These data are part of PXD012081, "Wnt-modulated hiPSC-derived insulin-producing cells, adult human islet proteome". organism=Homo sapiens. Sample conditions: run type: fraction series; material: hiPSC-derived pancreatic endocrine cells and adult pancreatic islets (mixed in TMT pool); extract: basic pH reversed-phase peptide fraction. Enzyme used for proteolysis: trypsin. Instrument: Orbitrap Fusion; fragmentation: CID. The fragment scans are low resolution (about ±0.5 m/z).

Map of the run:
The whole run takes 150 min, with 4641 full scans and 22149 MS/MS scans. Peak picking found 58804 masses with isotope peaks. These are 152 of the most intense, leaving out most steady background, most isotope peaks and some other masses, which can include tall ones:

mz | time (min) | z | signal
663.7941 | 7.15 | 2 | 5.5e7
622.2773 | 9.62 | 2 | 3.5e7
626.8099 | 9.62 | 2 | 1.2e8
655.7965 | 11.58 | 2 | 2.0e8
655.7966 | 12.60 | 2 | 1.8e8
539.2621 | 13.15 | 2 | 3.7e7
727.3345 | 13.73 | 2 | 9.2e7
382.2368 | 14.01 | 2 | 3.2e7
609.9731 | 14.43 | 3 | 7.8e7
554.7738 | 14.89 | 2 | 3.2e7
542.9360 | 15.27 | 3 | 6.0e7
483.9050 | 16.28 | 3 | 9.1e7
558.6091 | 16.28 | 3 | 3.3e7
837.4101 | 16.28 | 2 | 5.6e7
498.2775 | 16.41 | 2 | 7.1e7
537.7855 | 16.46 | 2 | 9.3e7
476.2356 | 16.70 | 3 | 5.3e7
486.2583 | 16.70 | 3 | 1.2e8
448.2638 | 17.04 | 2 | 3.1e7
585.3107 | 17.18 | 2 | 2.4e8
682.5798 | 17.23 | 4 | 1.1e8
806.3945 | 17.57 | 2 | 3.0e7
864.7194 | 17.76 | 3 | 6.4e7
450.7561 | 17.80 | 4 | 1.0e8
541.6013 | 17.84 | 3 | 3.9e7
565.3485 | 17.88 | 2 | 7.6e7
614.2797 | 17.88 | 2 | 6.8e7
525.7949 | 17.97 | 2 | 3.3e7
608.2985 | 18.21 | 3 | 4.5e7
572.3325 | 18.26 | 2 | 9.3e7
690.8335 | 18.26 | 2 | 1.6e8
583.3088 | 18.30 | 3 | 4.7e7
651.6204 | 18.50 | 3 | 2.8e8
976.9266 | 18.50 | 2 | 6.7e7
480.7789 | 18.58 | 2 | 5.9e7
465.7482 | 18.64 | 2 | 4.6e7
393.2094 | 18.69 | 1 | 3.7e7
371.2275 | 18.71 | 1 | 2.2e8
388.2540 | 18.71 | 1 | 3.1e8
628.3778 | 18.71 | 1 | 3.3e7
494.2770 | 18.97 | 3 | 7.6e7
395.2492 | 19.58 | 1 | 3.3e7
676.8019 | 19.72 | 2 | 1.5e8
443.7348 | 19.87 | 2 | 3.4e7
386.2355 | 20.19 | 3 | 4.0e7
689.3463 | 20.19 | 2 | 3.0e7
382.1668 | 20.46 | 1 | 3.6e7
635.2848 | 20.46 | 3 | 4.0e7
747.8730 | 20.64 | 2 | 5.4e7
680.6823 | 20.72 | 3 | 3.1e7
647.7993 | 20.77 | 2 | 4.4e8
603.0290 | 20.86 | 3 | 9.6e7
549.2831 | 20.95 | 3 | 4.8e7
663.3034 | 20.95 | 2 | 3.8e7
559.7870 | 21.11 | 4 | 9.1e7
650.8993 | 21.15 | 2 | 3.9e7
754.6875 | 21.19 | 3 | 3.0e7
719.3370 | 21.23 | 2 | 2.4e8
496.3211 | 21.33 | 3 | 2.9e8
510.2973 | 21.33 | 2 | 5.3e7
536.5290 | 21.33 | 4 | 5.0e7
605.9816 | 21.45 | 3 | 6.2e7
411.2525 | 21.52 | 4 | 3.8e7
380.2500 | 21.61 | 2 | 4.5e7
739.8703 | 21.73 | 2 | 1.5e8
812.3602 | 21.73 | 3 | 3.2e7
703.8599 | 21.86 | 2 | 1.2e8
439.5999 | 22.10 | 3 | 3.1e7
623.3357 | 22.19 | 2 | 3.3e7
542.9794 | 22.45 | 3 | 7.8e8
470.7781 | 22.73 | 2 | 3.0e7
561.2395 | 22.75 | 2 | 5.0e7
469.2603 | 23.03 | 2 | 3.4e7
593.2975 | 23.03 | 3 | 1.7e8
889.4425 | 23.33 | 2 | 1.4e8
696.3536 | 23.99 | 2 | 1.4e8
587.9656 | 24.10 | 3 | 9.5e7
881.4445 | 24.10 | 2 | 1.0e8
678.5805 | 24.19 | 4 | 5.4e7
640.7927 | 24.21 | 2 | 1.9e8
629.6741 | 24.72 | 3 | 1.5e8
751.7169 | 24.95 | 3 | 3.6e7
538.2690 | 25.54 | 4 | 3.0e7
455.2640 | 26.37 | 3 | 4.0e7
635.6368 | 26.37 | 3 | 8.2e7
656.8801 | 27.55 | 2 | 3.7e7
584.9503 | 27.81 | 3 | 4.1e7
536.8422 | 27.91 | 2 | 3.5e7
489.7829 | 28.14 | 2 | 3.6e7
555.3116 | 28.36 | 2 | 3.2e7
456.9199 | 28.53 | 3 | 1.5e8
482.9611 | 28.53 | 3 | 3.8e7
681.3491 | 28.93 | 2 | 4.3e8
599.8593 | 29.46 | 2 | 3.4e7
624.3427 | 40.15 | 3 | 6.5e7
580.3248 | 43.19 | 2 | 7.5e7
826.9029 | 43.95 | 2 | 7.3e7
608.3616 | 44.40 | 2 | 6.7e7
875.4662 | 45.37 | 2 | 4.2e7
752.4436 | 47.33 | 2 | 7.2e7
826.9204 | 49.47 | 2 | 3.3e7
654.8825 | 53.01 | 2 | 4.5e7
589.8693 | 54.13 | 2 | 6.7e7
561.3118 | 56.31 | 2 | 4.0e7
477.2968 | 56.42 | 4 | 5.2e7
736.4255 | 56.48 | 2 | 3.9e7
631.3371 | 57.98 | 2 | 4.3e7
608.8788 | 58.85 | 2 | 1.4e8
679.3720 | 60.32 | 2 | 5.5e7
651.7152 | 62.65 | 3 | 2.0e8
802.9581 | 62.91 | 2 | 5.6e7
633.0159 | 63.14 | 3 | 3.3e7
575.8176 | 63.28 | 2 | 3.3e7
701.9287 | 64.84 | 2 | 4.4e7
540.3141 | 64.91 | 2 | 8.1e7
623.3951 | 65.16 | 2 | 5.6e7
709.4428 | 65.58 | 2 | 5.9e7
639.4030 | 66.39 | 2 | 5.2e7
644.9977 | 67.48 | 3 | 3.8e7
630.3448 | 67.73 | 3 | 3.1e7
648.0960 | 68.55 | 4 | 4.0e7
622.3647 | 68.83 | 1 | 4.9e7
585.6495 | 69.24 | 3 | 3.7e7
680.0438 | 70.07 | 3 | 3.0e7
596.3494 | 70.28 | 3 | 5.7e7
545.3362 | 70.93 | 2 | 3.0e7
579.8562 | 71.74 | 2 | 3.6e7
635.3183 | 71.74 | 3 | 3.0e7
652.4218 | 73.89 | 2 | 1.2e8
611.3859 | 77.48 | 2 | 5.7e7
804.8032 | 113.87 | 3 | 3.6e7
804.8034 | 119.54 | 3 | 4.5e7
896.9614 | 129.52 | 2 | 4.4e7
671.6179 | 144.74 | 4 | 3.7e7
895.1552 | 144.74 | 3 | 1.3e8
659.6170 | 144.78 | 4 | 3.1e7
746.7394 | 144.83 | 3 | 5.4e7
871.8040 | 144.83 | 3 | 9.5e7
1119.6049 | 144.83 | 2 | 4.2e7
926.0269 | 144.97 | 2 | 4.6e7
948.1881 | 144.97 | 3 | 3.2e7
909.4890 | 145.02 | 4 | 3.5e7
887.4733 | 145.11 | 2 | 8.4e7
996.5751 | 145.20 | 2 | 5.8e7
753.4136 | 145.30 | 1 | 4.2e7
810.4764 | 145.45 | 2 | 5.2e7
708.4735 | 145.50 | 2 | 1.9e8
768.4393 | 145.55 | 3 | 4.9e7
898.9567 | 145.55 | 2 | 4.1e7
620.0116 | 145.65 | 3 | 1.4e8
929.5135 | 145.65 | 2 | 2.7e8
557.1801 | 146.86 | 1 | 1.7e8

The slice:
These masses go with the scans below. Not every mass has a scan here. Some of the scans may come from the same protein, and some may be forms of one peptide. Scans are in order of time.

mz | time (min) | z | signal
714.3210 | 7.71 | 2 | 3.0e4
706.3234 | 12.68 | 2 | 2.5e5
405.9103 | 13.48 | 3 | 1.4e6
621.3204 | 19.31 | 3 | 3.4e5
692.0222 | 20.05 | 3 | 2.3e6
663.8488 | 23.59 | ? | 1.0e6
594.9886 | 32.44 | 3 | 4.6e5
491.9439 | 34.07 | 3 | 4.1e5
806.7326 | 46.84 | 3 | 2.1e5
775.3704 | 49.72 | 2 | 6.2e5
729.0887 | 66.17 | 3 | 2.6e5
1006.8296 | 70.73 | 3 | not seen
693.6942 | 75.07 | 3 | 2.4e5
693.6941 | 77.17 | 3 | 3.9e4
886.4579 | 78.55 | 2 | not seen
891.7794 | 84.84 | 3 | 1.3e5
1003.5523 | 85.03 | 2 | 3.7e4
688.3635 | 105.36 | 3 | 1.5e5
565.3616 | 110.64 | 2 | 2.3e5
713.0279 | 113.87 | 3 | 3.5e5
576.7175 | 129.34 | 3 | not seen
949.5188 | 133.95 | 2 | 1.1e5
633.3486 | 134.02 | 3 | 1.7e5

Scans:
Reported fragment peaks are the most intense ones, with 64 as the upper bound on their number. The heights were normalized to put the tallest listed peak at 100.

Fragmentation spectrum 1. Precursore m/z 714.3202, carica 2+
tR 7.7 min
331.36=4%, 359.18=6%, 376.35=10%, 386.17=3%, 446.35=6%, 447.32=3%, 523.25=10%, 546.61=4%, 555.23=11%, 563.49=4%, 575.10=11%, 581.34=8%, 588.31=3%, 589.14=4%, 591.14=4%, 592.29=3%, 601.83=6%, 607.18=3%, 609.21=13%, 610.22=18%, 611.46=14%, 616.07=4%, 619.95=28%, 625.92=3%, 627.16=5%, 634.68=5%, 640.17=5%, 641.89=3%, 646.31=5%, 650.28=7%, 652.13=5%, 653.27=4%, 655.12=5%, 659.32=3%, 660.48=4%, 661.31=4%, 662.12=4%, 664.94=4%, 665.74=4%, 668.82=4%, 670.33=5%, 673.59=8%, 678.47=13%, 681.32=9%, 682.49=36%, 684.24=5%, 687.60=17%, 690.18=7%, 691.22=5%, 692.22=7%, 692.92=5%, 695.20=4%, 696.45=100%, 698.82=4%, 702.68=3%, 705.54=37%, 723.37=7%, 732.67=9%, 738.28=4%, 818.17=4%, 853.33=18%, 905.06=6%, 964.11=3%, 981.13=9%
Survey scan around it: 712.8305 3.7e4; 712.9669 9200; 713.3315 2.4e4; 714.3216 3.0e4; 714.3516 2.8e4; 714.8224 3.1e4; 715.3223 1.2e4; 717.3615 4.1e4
Matched peaks: 376.35 y1, 523.25 y2, 610.22 y3, 738.28 y4, 853.33 y5, 555.23 y7(2+), 619.95 y8(2+), 575.10 b4, 690.18 b5, 818.17 b6, 359.18 y1-NH3, 662.12 a5, 705.54 p-H2O(2+)
Possible sequences: {"(ac)-M(ox)EQQDQSM(ox)K(tmt)": 0.99}
Source protein: Solute carrier family 2, facilitated glucose transporter member 5 (SLC2A5, P22732)

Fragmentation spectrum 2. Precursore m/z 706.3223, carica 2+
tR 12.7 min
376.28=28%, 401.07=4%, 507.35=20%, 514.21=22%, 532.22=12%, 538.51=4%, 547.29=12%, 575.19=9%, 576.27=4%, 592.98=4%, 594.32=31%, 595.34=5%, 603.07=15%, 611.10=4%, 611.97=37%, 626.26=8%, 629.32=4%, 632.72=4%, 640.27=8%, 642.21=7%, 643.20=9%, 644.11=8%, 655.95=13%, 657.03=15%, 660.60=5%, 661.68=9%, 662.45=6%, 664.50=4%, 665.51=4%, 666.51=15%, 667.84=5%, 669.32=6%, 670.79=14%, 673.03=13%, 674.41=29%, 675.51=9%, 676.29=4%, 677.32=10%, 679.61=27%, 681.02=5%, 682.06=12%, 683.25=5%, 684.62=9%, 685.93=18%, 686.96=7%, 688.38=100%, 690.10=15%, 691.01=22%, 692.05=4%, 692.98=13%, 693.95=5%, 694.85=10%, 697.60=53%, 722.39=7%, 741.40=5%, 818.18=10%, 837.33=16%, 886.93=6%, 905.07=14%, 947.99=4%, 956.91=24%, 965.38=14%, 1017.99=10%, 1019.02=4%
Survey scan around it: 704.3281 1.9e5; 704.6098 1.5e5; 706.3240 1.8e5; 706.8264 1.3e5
Relative to scan 1, this peptide measures about 16.00 Da lighter. The peaks in common include that scan's b4, b5, b6 and y1. Moved by the same mass, divided by the ion's charge: scan 1's y2 to 507.35, y3 to 594.32, y4 to 722.39, y5 to 837.33, y7(2+) to 547.29.
Matched peaks: 376.28 y1, 507.35 y2, 594.32 y3, 722.39 y4, 837.33 y5, 965.38 y6, 547.29 y7(2+), 611.97 y8(2+), 575.19 b4, 690.10 b5, 818.18 b6, 905.07 b7, 673.03 b5-NH3, 697.60 p-H2O(2+), 595.34 y3 iso1
Possible sequences: {"(ac)-M(ox)EQQDQSMK(tmt)": 0.99}
Source protein: Solute carrier family 2, facilitated glucose transporter member 5 (SLC2A5, P22732)

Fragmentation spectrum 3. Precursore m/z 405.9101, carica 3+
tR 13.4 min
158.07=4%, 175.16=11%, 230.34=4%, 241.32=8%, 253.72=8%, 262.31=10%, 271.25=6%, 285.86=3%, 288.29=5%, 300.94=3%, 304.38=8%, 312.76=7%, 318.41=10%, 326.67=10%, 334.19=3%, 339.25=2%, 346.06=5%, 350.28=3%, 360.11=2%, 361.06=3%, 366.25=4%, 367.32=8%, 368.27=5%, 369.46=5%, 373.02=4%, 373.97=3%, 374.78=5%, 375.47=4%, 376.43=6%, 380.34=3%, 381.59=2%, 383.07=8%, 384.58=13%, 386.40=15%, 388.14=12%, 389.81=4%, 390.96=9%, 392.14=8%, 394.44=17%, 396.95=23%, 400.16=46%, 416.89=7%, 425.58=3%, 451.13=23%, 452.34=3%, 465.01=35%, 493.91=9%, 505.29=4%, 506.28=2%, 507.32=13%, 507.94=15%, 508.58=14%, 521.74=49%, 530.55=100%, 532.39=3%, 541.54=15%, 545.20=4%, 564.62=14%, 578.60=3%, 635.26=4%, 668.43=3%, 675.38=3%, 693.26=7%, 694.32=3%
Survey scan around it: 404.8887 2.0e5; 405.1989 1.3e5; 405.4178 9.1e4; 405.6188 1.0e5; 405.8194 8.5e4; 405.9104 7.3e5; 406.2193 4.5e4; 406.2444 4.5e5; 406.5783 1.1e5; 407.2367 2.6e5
Matched peaks: 175.16 y1, 288.29 y2, 451.13 y3, 367.32 b1, 262.31 b2(2+), 326.67 b3(2+), 465.01 b5(2+), 521.74 b6(2+), 400.16 p-H2O(3+)
Possible sequences: {"(tmt)-HRELYLR": 0.99}
Source protein: Very-long-chain (3R)-3-hydroxyacyl-CoA dehydratase 3 (HACD3, Q9P035)

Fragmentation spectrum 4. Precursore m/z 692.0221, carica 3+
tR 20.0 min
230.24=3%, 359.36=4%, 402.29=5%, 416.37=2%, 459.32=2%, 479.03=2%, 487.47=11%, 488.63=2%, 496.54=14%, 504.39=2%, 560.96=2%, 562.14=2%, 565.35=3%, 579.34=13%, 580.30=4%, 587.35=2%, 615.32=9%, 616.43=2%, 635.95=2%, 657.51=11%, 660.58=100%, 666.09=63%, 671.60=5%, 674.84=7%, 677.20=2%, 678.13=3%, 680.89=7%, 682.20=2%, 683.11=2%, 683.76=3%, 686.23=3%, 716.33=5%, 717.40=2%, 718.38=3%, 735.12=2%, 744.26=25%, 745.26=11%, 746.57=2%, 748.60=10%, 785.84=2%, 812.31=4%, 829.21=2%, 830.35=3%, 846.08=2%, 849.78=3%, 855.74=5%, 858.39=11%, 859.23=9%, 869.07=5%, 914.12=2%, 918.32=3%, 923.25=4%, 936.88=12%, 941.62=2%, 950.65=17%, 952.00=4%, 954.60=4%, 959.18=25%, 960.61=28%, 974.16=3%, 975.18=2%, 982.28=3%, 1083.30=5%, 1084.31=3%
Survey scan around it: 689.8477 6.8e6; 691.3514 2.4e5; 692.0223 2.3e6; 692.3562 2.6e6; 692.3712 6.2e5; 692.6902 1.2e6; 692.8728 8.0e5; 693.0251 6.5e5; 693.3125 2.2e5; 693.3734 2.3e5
Matched peaks: 579.34 y5, 496.54 y8(2+), 560.96 y9(2+), 666.09 y11(2+), 858.39 y15(2+), 416.37 b2, 615.32 b4, 744.26 b5, 954.60 b7, 748.60 b11(2+), 869.07 b14(2+), 950.65 b15(2+), 718.38 y6-NH3, 459.32 a3, 580.30 y5 iso1, 616.43 b4 iso1, 745.26 b5 iso1
Possible sequences: {"(tmt)-EGAQEPLEQQRPSGYR": 0.99}
Source protein: Immunoglobulin superfamily member 1 (IGSF1, Q8N6C5)

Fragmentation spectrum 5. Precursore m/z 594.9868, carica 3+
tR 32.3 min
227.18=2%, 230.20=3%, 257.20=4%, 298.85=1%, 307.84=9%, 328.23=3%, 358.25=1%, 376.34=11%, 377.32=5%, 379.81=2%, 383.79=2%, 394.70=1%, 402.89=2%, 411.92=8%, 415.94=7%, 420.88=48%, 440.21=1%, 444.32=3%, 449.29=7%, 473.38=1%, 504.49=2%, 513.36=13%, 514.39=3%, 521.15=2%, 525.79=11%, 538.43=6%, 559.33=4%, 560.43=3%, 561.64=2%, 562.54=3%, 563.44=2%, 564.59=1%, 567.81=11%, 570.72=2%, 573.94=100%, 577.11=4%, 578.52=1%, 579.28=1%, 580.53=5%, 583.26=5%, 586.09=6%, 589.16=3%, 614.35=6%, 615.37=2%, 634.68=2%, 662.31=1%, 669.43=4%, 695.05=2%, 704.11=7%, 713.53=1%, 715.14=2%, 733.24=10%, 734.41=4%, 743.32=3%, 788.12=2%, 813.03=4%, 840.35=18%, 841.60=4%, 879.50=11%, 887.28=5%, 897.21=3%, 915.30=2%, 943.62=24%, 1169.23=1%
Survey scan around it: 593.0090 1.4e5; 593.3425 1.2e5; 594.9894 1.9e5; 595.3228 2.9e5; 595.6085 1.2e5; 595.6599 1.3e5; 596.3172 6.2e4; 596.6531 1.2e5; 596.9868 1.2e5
Matched peaks: 376.34 y1, 513.36 y2, 257.20 y2(2+), 614.35 y3, 307.84 y3(2+), 743.32 y4, 840.35 y5, 420.88 y5(2+), 525.79 y7(2+), 704.11 y11(2+), 733.24 b5, 415.94 b6(2+), 943.62 b7, 411.92 y5-H2O(2+), 514.39 y2 iso1, 615.37 y3 iso1, 734.41 b5 iso1
Possible sequences: {"(tmt)-M(ox)PDSGPLPETHK(tmt)": 0.99}
Source protein: Neurosecretory protein VGF (VGF, O15240)

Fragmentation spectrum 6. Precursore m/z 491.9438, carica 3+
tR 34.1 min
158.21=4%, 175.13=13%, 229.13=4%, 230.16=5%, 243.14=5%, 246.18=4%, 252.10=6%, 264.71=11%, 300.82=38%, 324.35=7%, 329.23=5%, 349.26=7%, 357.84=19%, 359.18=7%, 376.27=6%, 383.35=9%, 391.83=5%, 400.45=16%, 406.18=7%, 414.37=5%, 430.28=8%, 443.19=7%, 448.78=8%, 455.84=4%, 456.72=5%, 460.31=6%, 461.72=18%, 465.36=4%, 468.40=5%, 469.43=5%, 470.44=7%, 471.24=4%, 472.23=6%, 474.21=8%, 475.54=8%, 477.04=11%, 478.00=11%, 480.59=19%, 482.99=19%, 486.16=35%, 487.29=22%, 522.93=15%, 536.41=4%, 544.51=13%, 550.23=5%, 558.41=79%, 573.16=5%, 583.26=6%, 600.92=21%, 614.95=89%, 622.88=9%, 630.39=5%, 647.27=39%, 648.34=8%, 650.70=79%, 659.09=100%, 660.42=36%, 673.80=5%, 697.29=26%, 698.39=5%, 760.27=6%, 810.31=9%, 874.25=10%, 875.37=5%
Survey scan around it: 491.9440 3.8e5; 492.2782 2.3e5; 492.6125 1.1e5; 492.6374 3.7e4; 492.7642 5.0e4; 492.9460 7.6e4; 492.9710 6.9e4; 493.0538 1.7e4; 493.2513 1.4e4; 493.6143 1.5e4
Matched peaks: 175.13 y1, 246.18 y2, 359.18 y3, 430.28 y4, 647.27 y6, 324.35 y6(2+), 760.27 y7, 874.25 y8, 329.23 b1, 300.82 b3(2+), 357.84 b4(2+), 414.37 b5(2+), 522.93 b7(2+), 558.41 b8(2+), 614.95 b9(2+), 650.70 b10(2+), 229.13 y2-NH3, 697.29 b4-NH3, 486.16 p-H2O(3+), 648.34 y6 iso1, 698.39 b4-NH3 iso1, 875.37 y8 iso1
Possible sequences: {"(tmt)-VRDNIC(cam)GALAR": 0.99}
Source protein: Importin-4 (IPO4, Q8TEX9)

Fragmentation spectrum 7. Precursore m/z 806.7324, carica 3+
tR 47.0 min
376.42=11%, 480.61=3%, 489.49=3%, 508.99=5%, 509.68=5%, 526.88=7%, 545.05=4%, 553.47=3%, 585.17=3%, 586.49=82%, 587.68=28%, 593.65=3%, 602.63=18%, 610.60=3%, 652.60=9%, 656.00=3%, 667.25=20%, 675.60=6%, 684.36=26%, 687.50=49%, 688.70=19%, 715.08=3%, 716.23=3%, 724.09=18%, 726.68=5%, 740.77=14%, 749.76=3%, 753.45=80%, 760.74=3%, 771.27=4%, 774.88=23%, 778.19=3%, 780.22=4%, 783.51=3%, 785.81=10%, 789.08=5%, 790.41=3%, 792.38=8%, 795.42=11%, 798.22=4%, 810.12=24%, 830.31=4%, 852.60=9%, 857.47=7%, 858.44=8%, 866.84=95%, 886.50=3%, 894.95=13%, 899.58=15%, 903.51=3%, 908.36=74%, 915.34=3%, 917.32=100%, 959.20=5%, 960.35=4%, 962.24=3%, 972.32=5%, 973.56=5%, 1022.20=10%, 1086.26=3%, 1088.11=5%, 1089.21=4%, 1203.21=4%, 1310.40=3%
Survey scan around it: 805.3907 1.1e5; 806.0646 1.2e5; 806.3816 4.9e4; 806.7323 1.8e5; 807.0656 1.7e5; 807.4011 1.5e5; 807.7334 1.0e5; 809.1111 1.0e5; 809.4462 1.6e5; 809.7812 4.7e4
Matched peaks: 376.42 y1, 489.49 y2, 586.49 y3, 687.50 y4, 553.47 b3, 830.31 b5, 602.63 b8(2+), 724.09 b10(2+), 810.12 b12(2+), 866.84 b13(2+), 917.32 b14(2+), 1022.20 b16(2+), 667.25 b4 or b9(2+), 908.36 b14-H2O(2+) or b14-NH3(2+), 587.68 y3 iso1, 688.70 y4 iso1
Possible sequences: {"(tmt)-DHANYEEDENGDITPIK(tmt)": 0.99}
Source protein: M-phase phosphoprotein 6 (MPHOSPH6, Q99547)

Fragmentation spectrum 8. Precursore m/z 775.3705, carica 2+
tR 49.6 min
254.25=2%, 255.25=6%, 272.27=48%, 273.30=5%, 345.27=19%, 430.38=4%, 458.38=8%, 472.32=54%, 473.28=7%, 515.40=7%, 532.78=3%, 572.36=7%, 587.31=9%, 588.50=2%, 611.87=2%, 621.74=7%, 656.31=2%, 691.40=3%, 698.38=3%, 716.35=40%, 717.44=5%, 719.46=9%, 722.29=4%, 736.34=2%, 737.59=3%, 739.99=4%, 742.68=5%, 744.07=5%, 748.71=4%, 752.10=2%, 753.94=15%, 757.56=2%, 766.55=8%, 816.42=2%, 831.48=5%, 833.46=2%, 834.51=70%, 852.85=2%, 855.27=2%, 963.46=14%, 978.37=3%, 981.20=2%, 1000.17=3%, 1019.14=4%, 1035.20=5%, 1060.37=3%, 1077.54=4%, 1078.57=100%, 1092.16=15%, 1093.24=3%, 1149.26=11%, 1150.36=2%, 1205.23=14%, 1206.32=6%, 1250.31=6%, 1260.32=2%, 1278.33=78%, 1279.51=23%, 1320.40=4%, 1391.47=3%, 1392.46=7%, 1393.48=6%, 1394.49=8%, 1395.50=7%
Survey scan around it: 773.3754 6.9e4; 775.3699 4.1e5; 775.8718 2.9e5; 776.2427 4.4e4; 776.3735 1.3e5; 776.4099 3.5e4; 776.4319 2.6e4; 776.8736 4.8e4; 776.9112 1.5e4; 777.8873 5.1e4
Matched peaks: 272.27 y2, 472.32 y4, 587.31 y5, 716.35 y6, 831.48 y7, 978.37 y8, 345.27 b1, 458.38 b2, 515.40 b3, 572.36 b4, 719.46 b5, 834.51 b6, 963.46 b7, 1078.57 b8, 254.25 y2-H2O, 255.25 y2-NH3, 698.38 y6-H2O, 816.42 b6-H2O, 430.38 a2, 691.40 a5, 766.55 p-H2O(2+), 473.28 y4 iso1, 588.50 y5 iso1, 717.44 y6 iso1
Possible sequences: {"(tmt)-DLGGFDEDAEPR": 0.99}
Source protein: 45 kDa calcium-binding protein (SDF4, Q9BRK5)

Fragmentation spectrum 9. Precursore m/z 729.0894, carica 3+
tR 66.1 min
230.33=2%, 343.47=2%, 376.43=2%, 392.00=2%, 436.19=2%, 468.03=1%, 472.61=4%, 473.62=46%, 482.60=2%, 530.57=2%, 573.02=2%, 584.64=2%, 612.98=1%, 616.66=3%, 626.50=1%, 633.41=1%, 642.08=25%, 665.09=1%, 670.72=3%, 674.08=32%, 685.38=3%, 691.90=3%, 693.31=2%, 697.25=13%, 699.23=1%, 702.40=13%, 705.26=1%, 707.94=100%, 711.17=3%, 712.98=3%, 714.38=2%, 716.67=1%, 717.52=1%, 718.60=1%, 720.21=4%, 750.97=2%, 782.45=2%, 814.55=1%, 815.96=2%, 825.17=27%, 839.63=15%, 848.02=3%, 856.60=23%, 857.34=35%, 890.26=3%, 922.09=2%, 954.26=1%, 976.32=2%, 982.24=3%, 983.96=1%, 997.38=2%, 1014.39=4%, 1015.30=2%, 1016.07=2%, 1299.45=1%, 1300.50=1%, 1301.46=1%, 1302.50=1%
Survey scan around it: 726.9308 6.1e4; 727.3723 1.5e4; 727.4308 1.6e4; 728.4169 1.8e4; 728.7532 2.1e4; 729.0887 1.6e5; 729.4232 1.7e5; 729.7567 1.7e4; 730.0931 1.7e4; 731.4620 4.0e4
Matched peaks: 376.43 y1, 473.62 y2, 685.38 y4, 839.63 y6, 573.02 b6(2+), 616.66 b7(2+), 674.08 b8(2+), 702.40 b9(2+), 857.34 b12(2+), 848.02 b12-H2O(2+)
Possible sequences: {"(tmt)-LSM(ox)K(tmt)PLSDGPPDPK(tmt)": 0.99}
Source protein: Brefeldin A-inhibited guanine nucleotide-exchange protein 1 (ARFGEF1, Q9Y6D6)

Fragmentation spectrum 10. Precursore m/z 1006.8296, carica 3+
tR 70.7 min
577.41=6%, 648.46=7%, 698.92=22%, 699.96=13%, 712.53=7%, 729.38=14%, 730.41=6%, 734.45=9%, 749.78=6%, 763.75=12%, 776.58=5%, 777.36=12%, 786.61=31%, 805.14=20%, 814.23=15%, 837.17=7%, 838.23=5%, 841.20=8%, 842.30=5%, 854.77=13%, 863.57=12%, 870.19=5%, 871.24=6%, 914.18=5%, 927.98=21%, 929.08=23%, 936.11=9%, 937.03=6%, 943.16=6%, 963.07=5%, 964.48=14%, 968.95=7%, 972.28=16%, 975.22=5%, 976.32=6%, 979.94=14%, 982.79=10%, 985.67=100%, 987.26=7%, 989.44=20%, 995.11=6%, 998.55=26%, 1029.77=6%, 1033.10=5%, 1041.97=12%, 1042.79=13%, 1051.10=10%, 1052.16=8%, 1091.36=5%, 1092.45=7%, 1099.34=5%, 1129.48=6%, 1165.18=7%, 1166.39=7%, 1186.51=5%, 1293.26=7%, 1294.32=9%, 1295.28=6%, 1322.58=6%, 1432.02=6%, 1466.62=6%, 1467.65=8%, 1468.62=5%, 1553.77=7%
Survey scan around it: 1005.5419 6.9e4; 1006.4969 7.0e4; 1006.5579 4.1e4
Matched peaks: 698.92 b8(2+), 763.75 b9(2+), 814.23 b10(2+), 863.57 b11(2+), 927.98 b12(2+), 1041.97 b14(2+)
Possible sequences: {"(tmt)-HK(tmt)AEEVEDETVELDVSDEEMAR": 0.90}
Source protein: M-phase phosphoprotein 6 (MPHOSPH6, Q99547)

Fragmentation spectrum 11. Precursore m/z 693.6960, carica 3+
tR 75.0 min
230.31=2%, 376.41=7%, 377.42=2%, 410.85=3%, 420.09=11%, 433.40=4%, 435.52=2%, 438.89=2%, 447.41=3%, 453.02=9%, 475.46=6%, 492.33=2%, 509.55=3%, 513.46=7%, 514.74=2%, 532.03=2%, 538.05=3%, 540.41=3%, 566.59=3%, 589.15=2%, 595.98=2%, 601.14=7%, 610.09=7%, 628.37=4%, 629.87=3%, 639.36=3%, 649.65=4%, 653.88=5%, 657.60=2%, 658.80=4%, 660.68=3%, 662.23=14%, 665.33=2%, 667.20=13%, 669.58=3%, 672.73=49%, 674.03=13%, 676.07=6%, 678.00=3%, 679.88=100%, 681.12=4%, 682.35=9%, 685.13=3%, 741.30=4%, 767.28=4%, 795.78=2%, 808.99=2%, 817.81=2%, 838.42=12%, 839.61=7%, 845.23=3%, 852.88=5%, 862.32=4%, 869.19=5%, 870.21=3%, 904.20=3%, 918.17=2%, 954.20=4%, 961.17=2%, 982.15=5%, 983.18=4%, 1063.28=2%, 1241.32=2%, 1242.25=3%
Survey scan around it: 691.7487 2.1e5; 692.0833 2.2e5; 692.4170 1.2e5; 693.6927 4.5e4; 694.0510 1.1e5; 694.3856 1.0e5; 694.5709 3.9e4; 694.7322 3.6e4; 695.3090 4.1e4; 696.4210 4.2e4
Matched peaks: 376.41 y1, 513.46 y2, 628.37 y3, 741.30 y4, 838.42 y5, 420.09 y5(2+), 377.42 y1 iso1, 839.61 y5 iso1
Possible sequences: {"(tmt)-YM(ox)EEAIMQPLDHK(tmt)": 0.85}
Source protein: 6-pyruvoyl tetrahydrobiopterin synthase (PTS, Q03393)

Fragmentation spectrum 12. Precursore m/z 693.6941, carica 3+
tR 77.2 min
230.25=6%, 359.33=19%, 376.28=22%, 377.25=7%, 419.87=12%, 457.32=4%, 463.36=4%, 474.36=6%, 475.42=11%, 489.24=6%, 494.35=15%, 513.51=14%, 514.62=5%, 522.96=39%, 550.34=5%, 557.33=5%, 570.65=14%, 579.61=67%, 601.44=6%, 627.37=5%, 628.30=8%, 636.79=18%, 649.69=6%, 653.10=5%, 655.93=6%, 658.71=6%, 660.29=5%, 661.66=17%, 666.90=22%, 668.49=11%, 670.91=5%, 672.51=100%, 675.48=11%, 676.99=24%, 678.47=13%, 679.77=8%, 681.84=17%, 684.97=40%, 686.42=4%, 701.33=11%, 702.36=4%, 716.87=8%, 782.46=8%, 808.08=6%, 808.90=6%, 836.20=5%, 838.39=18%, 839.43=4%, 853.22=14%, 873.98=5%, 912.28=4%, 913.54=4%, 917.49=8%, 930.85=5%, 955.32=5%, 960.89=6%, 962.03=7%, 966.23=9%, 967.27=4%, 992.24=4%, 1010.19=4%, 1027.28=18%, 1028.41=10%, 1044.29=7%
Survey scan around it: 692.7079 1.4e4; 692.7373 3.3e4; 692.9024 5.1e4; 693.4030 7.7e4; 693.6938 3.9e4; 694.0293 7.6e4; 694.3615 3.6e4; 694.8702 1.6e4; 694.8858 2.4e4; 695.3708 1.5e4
The same precursor as scan 11, but 2 min later. A modification may sit on another residue here, which would move the fragments between the two sites. The peaks in common include scan 11's y1, y3, y5 and y5(2+).
Matched peaks: 376.28 y1, 628.30 y3, 838.39 y5, 419.87 y5(2+), 653.10 b3, 853.22 b5, 966.23 b6 or y6, 377.25 y1 iso1, 839.43 y5 iso1
Possible sequences: {"(tmt)-YMEEAIM(ox)QPLDHK(tmt)": 0.99}
Source protein: 6-pyruvoyl tetrahydrobiopterin synthase (PTS, Q03393)

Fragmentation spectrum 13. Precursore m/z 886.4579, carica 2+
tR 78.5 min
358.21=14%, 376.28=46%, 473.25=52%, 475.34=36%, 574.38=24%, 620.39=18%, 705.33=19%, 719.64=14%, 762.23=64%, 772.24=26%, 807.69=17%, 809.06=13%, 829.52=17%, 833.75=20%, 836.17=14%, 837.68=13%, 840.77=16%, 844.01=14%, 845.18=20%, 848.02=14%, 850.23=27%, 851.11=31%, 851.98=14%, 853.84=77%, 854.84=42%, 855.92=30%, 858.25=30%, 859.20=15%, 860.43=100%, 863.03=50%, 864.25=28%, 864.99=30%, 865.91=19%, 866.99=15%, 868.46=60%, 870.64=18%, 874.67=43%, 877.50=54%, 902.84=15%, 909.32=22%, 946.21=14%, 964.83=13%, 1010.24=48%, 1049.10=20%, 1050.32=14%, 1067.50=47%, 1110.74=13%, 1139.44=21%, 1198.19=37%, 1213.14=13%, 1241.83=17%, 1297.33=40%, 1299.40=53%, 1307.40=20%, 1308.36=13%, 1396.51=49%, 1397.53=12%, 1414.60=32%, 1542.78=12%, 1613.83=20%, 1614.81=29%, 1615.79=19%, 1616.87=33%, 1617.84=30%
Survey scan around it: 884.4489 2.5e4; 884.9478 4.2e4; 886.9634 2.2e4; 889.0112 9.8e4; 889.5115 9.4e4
Matched peaks: 376.28 y1, 475.34 y2, 574.38 y3, 705.33 y4, 909.32 y6, 1139.44 y8, 1299.40 y9, 1414.60 y10, 473.25 b2, 863.03 b5, 1067.50 b7, 1198.19 b8, 1297.33 b9, 1396.51 b10, 845.18 b5-H2O, 358.21 b1 or y1-H2O, 762.23 y5 or b4, 1010.24 b6 or y7, 877.50 p-H2O(2+), 1397.53 b10 iso1
Possible sequences: {"(tmt)-QDC(cam)ETFGMVVK(tmt)": 0.99}
Source protein: Periphilin-1 (PPHLN1, Q8NEY8)

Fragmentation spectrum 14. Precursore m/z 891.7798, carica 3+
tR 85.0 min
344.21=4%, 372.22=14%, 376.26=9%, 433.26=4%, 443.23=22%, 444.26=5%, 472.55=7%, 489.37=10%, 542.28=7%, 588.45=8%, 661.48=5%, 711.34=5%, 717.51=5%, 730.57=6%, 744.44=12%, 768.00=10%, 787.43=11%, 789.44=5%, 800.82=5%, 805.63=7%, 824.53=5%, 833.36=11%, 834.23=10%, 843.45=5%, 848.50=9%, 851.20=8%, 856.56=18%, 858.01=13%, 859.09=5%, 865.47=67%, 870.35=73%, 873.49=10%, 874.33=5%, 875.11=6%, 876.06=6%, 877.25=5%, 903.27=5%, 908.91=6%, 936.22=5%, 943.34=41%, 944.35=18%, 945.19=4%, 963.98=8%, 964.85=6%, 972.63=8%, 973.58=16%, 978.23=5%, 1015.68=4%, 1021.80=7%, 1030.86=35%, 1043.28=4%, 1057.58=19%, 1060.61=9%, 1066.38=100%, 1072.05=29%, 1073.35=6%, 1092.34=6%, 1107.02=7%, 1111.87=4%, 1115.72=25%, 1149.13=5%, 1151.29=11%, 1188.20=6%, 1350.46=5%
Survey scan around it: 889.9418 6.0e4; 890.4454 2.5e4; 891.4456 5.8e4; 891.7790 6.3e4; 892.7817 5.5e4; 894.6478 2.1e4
Matched peaks: 376.26 y1, 489.37 y2, 588.45 y3, 717.51 y4, 943.34 y6, 730.57 y10(2+), 787.43 y11(2+), 851.20 y12(2+), 1030.86 y15(2+), 1066.38 y16(2+), 1115.72 y17(2+), 1151.29 y18(2+), 768.00 y18(3+), 865.47 b15(2+), 1043.28 b18(2+), 963.98 y14-H2O(2+), 944.35 y6 iso1
Possible sequences: {"QMIAVADENQNHHLEPEEVLK(tmt)": 0.90}
Source protein: 45 kDa calcium-binding protein (SDF4, Q9BRK5)

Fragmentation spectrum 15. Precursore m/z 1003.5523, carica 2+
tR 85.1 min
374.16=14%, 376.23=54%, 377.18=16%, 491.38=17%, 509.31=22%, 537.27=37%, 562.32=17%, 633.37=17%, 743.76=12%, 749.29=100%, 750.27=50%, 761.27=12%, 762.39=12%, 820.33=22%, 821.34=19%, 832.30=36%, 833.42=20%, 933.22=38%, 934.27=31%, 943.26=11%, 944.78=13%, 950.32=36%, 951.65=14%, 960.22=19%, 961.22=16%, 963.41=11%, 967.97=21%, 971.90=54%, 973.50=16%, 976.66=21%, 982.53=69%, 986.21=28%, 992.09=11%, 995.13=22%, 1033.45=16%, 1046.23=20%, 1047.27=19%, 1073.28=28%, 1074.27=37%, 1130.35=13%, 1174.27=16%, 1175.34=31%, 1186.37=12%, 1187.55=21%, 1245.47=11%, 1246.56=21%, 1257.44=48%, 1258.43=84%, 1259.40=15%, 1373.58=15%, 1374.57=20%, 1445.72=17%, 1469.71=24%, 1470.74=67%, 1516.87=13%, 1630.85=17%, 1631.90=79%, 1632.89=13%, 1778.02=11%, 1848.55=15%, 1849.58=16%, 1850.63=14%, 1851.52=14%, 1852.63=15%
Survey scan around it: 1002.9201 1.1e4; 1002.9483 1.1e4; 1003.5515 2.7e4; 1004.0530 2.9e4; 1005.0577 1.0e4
Matched peaks: 376.23 y1, 491.38 y2, 562.32 y3, 633.37 y4, 761.27 y5, 832.30 y6, 960.22 y7, 1073.28 y8, 1186.37 y9, 1257.44 y10, 1469.71 y12, 374.16 b2, 537.27 b3, 749.29 b5, 820.33 b6, 933.22 b7, 1046.23 b8, 1245.47 b10, 1373.58 b11, 1630.85 b14, 509.31 a3, 377.18 y1 iso1, 750.27 b5 iso1, 833.42 y6 iso1
Possible sequences: {"(tmt)-GSYPDAILQAQAADK(tmt)": 0.99}
Source protein: Plasminogen activator inhibitor 2 (SERPINB2, P05120)

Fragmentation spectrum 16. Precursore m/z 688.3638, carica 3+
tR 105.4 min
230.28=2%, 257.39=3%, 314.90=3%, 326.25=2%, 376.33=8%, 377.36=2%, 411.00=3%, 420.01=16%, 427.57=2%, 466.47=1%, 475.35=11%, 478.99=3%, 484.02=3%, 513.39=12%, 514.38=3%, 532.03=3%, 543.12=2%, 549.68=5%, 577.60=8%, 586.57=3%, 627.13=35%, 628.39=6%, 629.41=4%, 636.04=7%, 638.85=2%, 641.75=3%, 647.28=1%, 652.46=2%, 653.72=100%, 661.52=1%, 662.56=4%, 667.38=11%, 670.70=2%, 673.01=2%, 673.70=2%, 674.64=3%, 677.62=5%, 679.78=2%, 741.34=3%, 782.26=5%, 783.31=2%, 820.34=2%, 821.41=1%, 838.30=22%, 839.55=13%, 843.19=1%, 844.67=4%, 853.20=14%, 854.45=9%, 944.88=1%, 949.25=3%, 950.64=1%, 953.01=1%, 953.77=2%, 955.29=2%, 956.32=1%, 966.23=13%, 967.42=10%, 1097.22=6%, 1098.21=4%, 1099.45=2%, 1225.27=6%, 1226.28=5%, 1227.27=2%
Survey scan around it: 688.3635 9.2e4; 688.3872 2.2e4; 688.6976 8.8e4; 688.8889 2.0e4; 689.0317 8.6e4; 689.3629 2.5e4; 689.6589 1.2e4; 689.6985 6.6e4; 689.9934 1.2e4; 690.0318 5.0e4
Relative to scan 12, the neutral mass is about 15.99 Da lighter. Shared peaks include that scan's b5, y5 and y5(2+).
Matched peaks: 513.39 y2, 741.34 y4, 838.30 y5, 420.01 y5(2+), 782.26 b4, 853.20 b5, 1225.27 b8, 820.34 y5-H2O, 966.23 b6 or y6, 514.38 y2 iso1, 783.31 b4 iso1, 821.41 y5-H2O iso1, 1226.28 b8 iso1
Possible sequences: {"(tmt)-YMEEAIMQPLDHK(tmt)": 0.99}
Source protein: 6-pyruvoyl tetrahydrobiopterin synthase (PTS, Q03393)

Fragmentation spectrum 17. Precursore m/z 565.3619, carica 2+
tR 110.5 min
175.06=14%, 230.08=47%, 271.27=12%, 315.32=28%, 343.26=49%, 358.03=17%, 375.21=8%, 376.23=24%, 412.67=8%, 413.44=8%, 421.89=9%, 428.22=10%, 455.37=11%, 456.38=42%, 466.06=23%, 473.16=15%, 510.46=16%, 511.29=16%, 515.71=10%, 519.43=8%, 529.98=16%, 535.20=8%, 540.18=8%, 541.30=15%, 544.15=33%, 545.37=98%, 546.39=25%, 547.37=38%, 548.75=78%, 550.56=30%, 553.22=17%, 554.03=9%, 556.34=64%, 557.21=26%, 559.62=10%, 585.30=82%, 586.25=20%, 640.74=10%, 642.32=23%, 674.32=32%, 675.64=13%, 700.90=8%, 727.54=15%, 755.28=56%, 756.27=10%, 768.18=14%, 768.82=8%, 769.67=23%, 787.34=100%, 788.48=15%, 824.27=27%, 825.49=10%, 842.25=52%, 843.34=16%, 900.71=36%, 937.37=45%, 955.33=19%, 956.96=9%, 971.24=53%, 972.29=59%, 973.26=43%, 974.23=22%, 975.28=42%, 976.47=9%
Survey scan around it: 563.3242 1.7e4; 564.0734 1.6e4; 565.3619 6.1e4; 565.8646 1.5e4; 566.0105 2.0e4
Matched peaks: 175.06 y1, 375.21 y3, 545.37 y5, 674.32 y6, 787.34 y7, 343.26 b1, 456.38 b2, 585.30 b3, 642.32 b4, 755.28 b5, 315.32 a1, 428.22 a2, 556.34 p-H2O(2+), 546.39 y5 iso1, 586.25 b3 iso1, 756.27 b5 iso1, 788.48 y7 iso1
Possible sequences: {"(tmt)-LLEGLSLR": 0.99}
Source protein: PDZ domain-containing protein 8 (PDZD8, Q8NEN9)

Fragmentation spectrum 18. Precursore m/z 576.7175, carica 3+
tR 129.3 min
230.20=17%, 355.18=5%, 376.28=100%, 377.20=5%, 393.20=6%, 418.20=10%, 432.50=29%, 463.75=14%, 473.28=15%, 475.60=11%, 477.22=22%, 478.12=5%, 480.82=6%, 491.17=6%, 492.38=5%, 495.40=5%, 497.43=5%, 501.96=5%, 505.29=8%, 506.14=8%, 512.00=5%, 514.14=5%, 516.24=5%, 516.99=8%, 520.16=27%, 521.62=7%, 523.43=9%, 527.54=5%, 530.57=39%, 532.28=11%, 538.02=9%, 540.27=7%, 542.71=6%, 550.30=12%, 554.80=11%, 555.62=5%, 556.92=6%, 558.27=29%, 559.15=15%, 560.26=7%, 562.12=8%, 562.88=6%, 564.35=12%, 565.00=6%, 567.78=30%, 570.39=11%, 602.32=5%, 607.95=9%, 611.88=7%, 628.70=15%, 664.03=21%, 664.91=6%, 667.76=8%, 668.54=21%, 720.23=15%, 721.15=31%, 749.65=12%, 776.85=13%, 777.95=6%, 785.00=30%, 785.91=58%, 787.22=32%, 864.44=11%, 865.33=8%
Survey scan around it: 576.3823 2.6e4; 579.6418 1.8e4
Matched peaks: 668.54 y6, 864.44 y8, 393.20 b1, 530.57 b5(2+), 664.03 b8(2+), 497.43 y4-NH3
Possible sequences: {"(tmt)-YIK(tmt)PVPGLLLR via the M+1 peak": 0.99}
Source protein: PDZ domain-containing protein 8 (PDZD8, Q8NEN9)

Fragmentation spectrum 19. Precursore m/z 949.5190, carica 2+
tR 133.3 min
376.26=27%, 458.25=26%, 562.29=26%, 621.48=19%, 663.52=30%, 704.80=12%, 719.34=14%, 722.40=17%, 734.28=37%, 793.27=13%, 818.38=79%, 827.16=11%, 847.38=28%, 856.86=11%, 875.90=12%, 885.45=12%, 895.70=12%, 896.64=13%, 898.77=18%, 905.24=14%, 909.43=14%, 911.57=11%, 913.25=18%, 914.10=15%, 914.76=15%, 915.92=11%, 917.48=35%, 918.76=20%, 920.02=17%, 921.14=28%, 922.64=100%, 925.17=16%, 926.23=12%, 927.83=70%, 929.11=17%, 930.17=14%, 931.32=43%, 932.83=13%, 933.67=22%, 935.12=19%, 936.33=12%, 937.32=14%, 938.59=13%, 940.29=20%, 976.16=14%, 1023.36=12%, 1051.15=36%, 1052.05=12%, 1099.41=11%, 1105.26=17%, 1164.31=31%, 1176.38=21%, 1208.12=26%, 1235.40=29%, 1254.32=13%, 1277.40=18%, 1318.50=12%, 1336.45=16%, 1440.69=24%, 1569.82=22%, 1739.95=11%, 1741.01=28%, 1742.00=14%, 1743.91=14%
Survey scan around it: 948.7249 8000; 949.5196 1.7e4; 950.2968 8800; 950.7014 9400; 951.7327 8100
Matched peaks: 376.26 y1, 562.29 y2, 663.52 y3, 734.28 y4, 847.38 y5, 1176.38 y8, 1277.40 y9, 1440.69 y10, 1569.82 y11, 458.25 b2, 621.48 b3, 722.40 b4, 793.27 b5, 922.64 b6, 1164.31 b8, 1235.40 b9, 1336.45 b10, 1318.50 b10-H2O, 940.29 p-H2O(2+)
Possible sequences: {"(tmt)-VEYTAEEIATWK(tmt)": 0.99}
Source protein: Tyrosine 3-monooxygenase (TH, P07101)

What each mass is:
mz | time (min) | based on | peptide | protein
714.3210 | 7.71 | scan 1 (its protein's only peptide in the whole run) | (ac)-M(ox)EQQDQSM(ox)K(tmt) | SLC2A5 (rests on one peptide)
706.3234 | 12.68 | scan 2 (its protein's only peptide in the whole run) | (ac)-M(ox)EQQDQSMK(tmt) | SLC2A5 (rests on one peptide)
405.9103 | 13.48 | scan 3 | (tmt)-HRELYLR | HACD3
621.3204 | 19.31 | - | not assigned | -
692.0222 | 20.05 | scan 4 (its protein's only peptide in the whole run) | (tmt)-EGAQEPLEQQRPSGYR | IGSF1 (rests on one peptide)
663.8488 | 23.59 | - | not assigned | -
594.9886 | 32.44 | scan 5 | (tmt)-M(ox)PDSGPLPETHK(tmt) | VGF
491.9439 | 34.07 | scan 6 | (tmt)-VRDNIC(cam)GALAR | IPO4
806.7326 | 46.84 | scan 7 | (tmt)-DHANYEEDENGDITPIK(tmt) | MPHOSPH6
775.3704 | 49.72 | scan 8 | (tmt)-DLGGFDEDAEPR | SDF4
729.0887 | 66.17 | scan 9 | (tmt)-LSM(ox)K(tmt)PLSDGPPDPK(tmt) | ARFGEF1
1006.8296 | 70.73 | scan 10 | (tmt)-HK(tmt)AEEVEDETVELDVSDEEMAR | MPHOSPH6
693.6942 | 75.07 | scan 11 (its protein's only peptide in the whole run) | (tmt)-YM(ox)EEAIMQPLDHK(tmt) | PTS (rests on one peptide)
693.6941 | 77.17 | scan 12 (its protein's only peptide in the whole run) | (tmt)-YMEEAIM(ox)QPLDHK(tmt) | PTS (rests on one peptide)
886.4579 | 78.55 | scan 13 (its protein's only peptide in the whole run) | (tmt)-QDC(cam)ETFGMVVK(tmt) | PPHLN1 (rests on one peptide)
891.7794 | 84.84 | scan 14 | QMIAVADENQNHHLEPEEVLK(tmt) | SDF4
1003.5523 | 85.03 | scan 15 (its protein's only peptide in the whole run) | (tmt)-GSYPDAILQAQAADK(tmt) | SERPINB2 (rests on one peptide)
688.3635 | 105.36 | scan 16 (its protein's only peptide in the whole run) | (tmt)-YMEEAIMQPLDHK(tmt) | PTS (rests on one peptide)
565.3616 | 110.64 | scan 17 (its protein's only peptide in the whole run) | (tmt)-LLEGLSLR | PDZD8 (rests on one peptide)
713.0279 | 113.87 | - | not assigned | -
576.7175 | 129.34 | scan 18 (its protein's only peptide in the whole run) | (tmt)-YIK(tmt)PVPGLLLR via the M+1 peak | PDZD8 (rests on one peptide)
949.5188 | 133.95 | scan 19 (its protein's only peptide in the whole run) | (tmt)-VEYTAEEIATWK(tmt) | TH (rests on one peptide)
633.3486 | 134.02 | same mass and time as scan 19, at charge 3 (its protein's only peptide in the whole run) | (tmt)-VEYTAEEIATWK(tmt) | TH (rests on one peptide)

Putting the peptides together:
- Scans 7 and 10: 2 peptides of M-phase phosphoprotein 6 (MPHOSPH6, Q99547). These scans cover residues 95-116 and 134-150 of its 160 residues.
- Scans 8 and 14: 2 peptides of 45 kDa calcium-binding protein (SDF4, Q9BRK5). These scans cover residues 86-97 and 321-341 of its 362 residues.
- Scans 17 and 18: 2 peptides of PDZ domain-containing protein 8 (PDZD8, Q8NEN9). These scans cover residues 47-57 and 139-146 of its 1154 residues.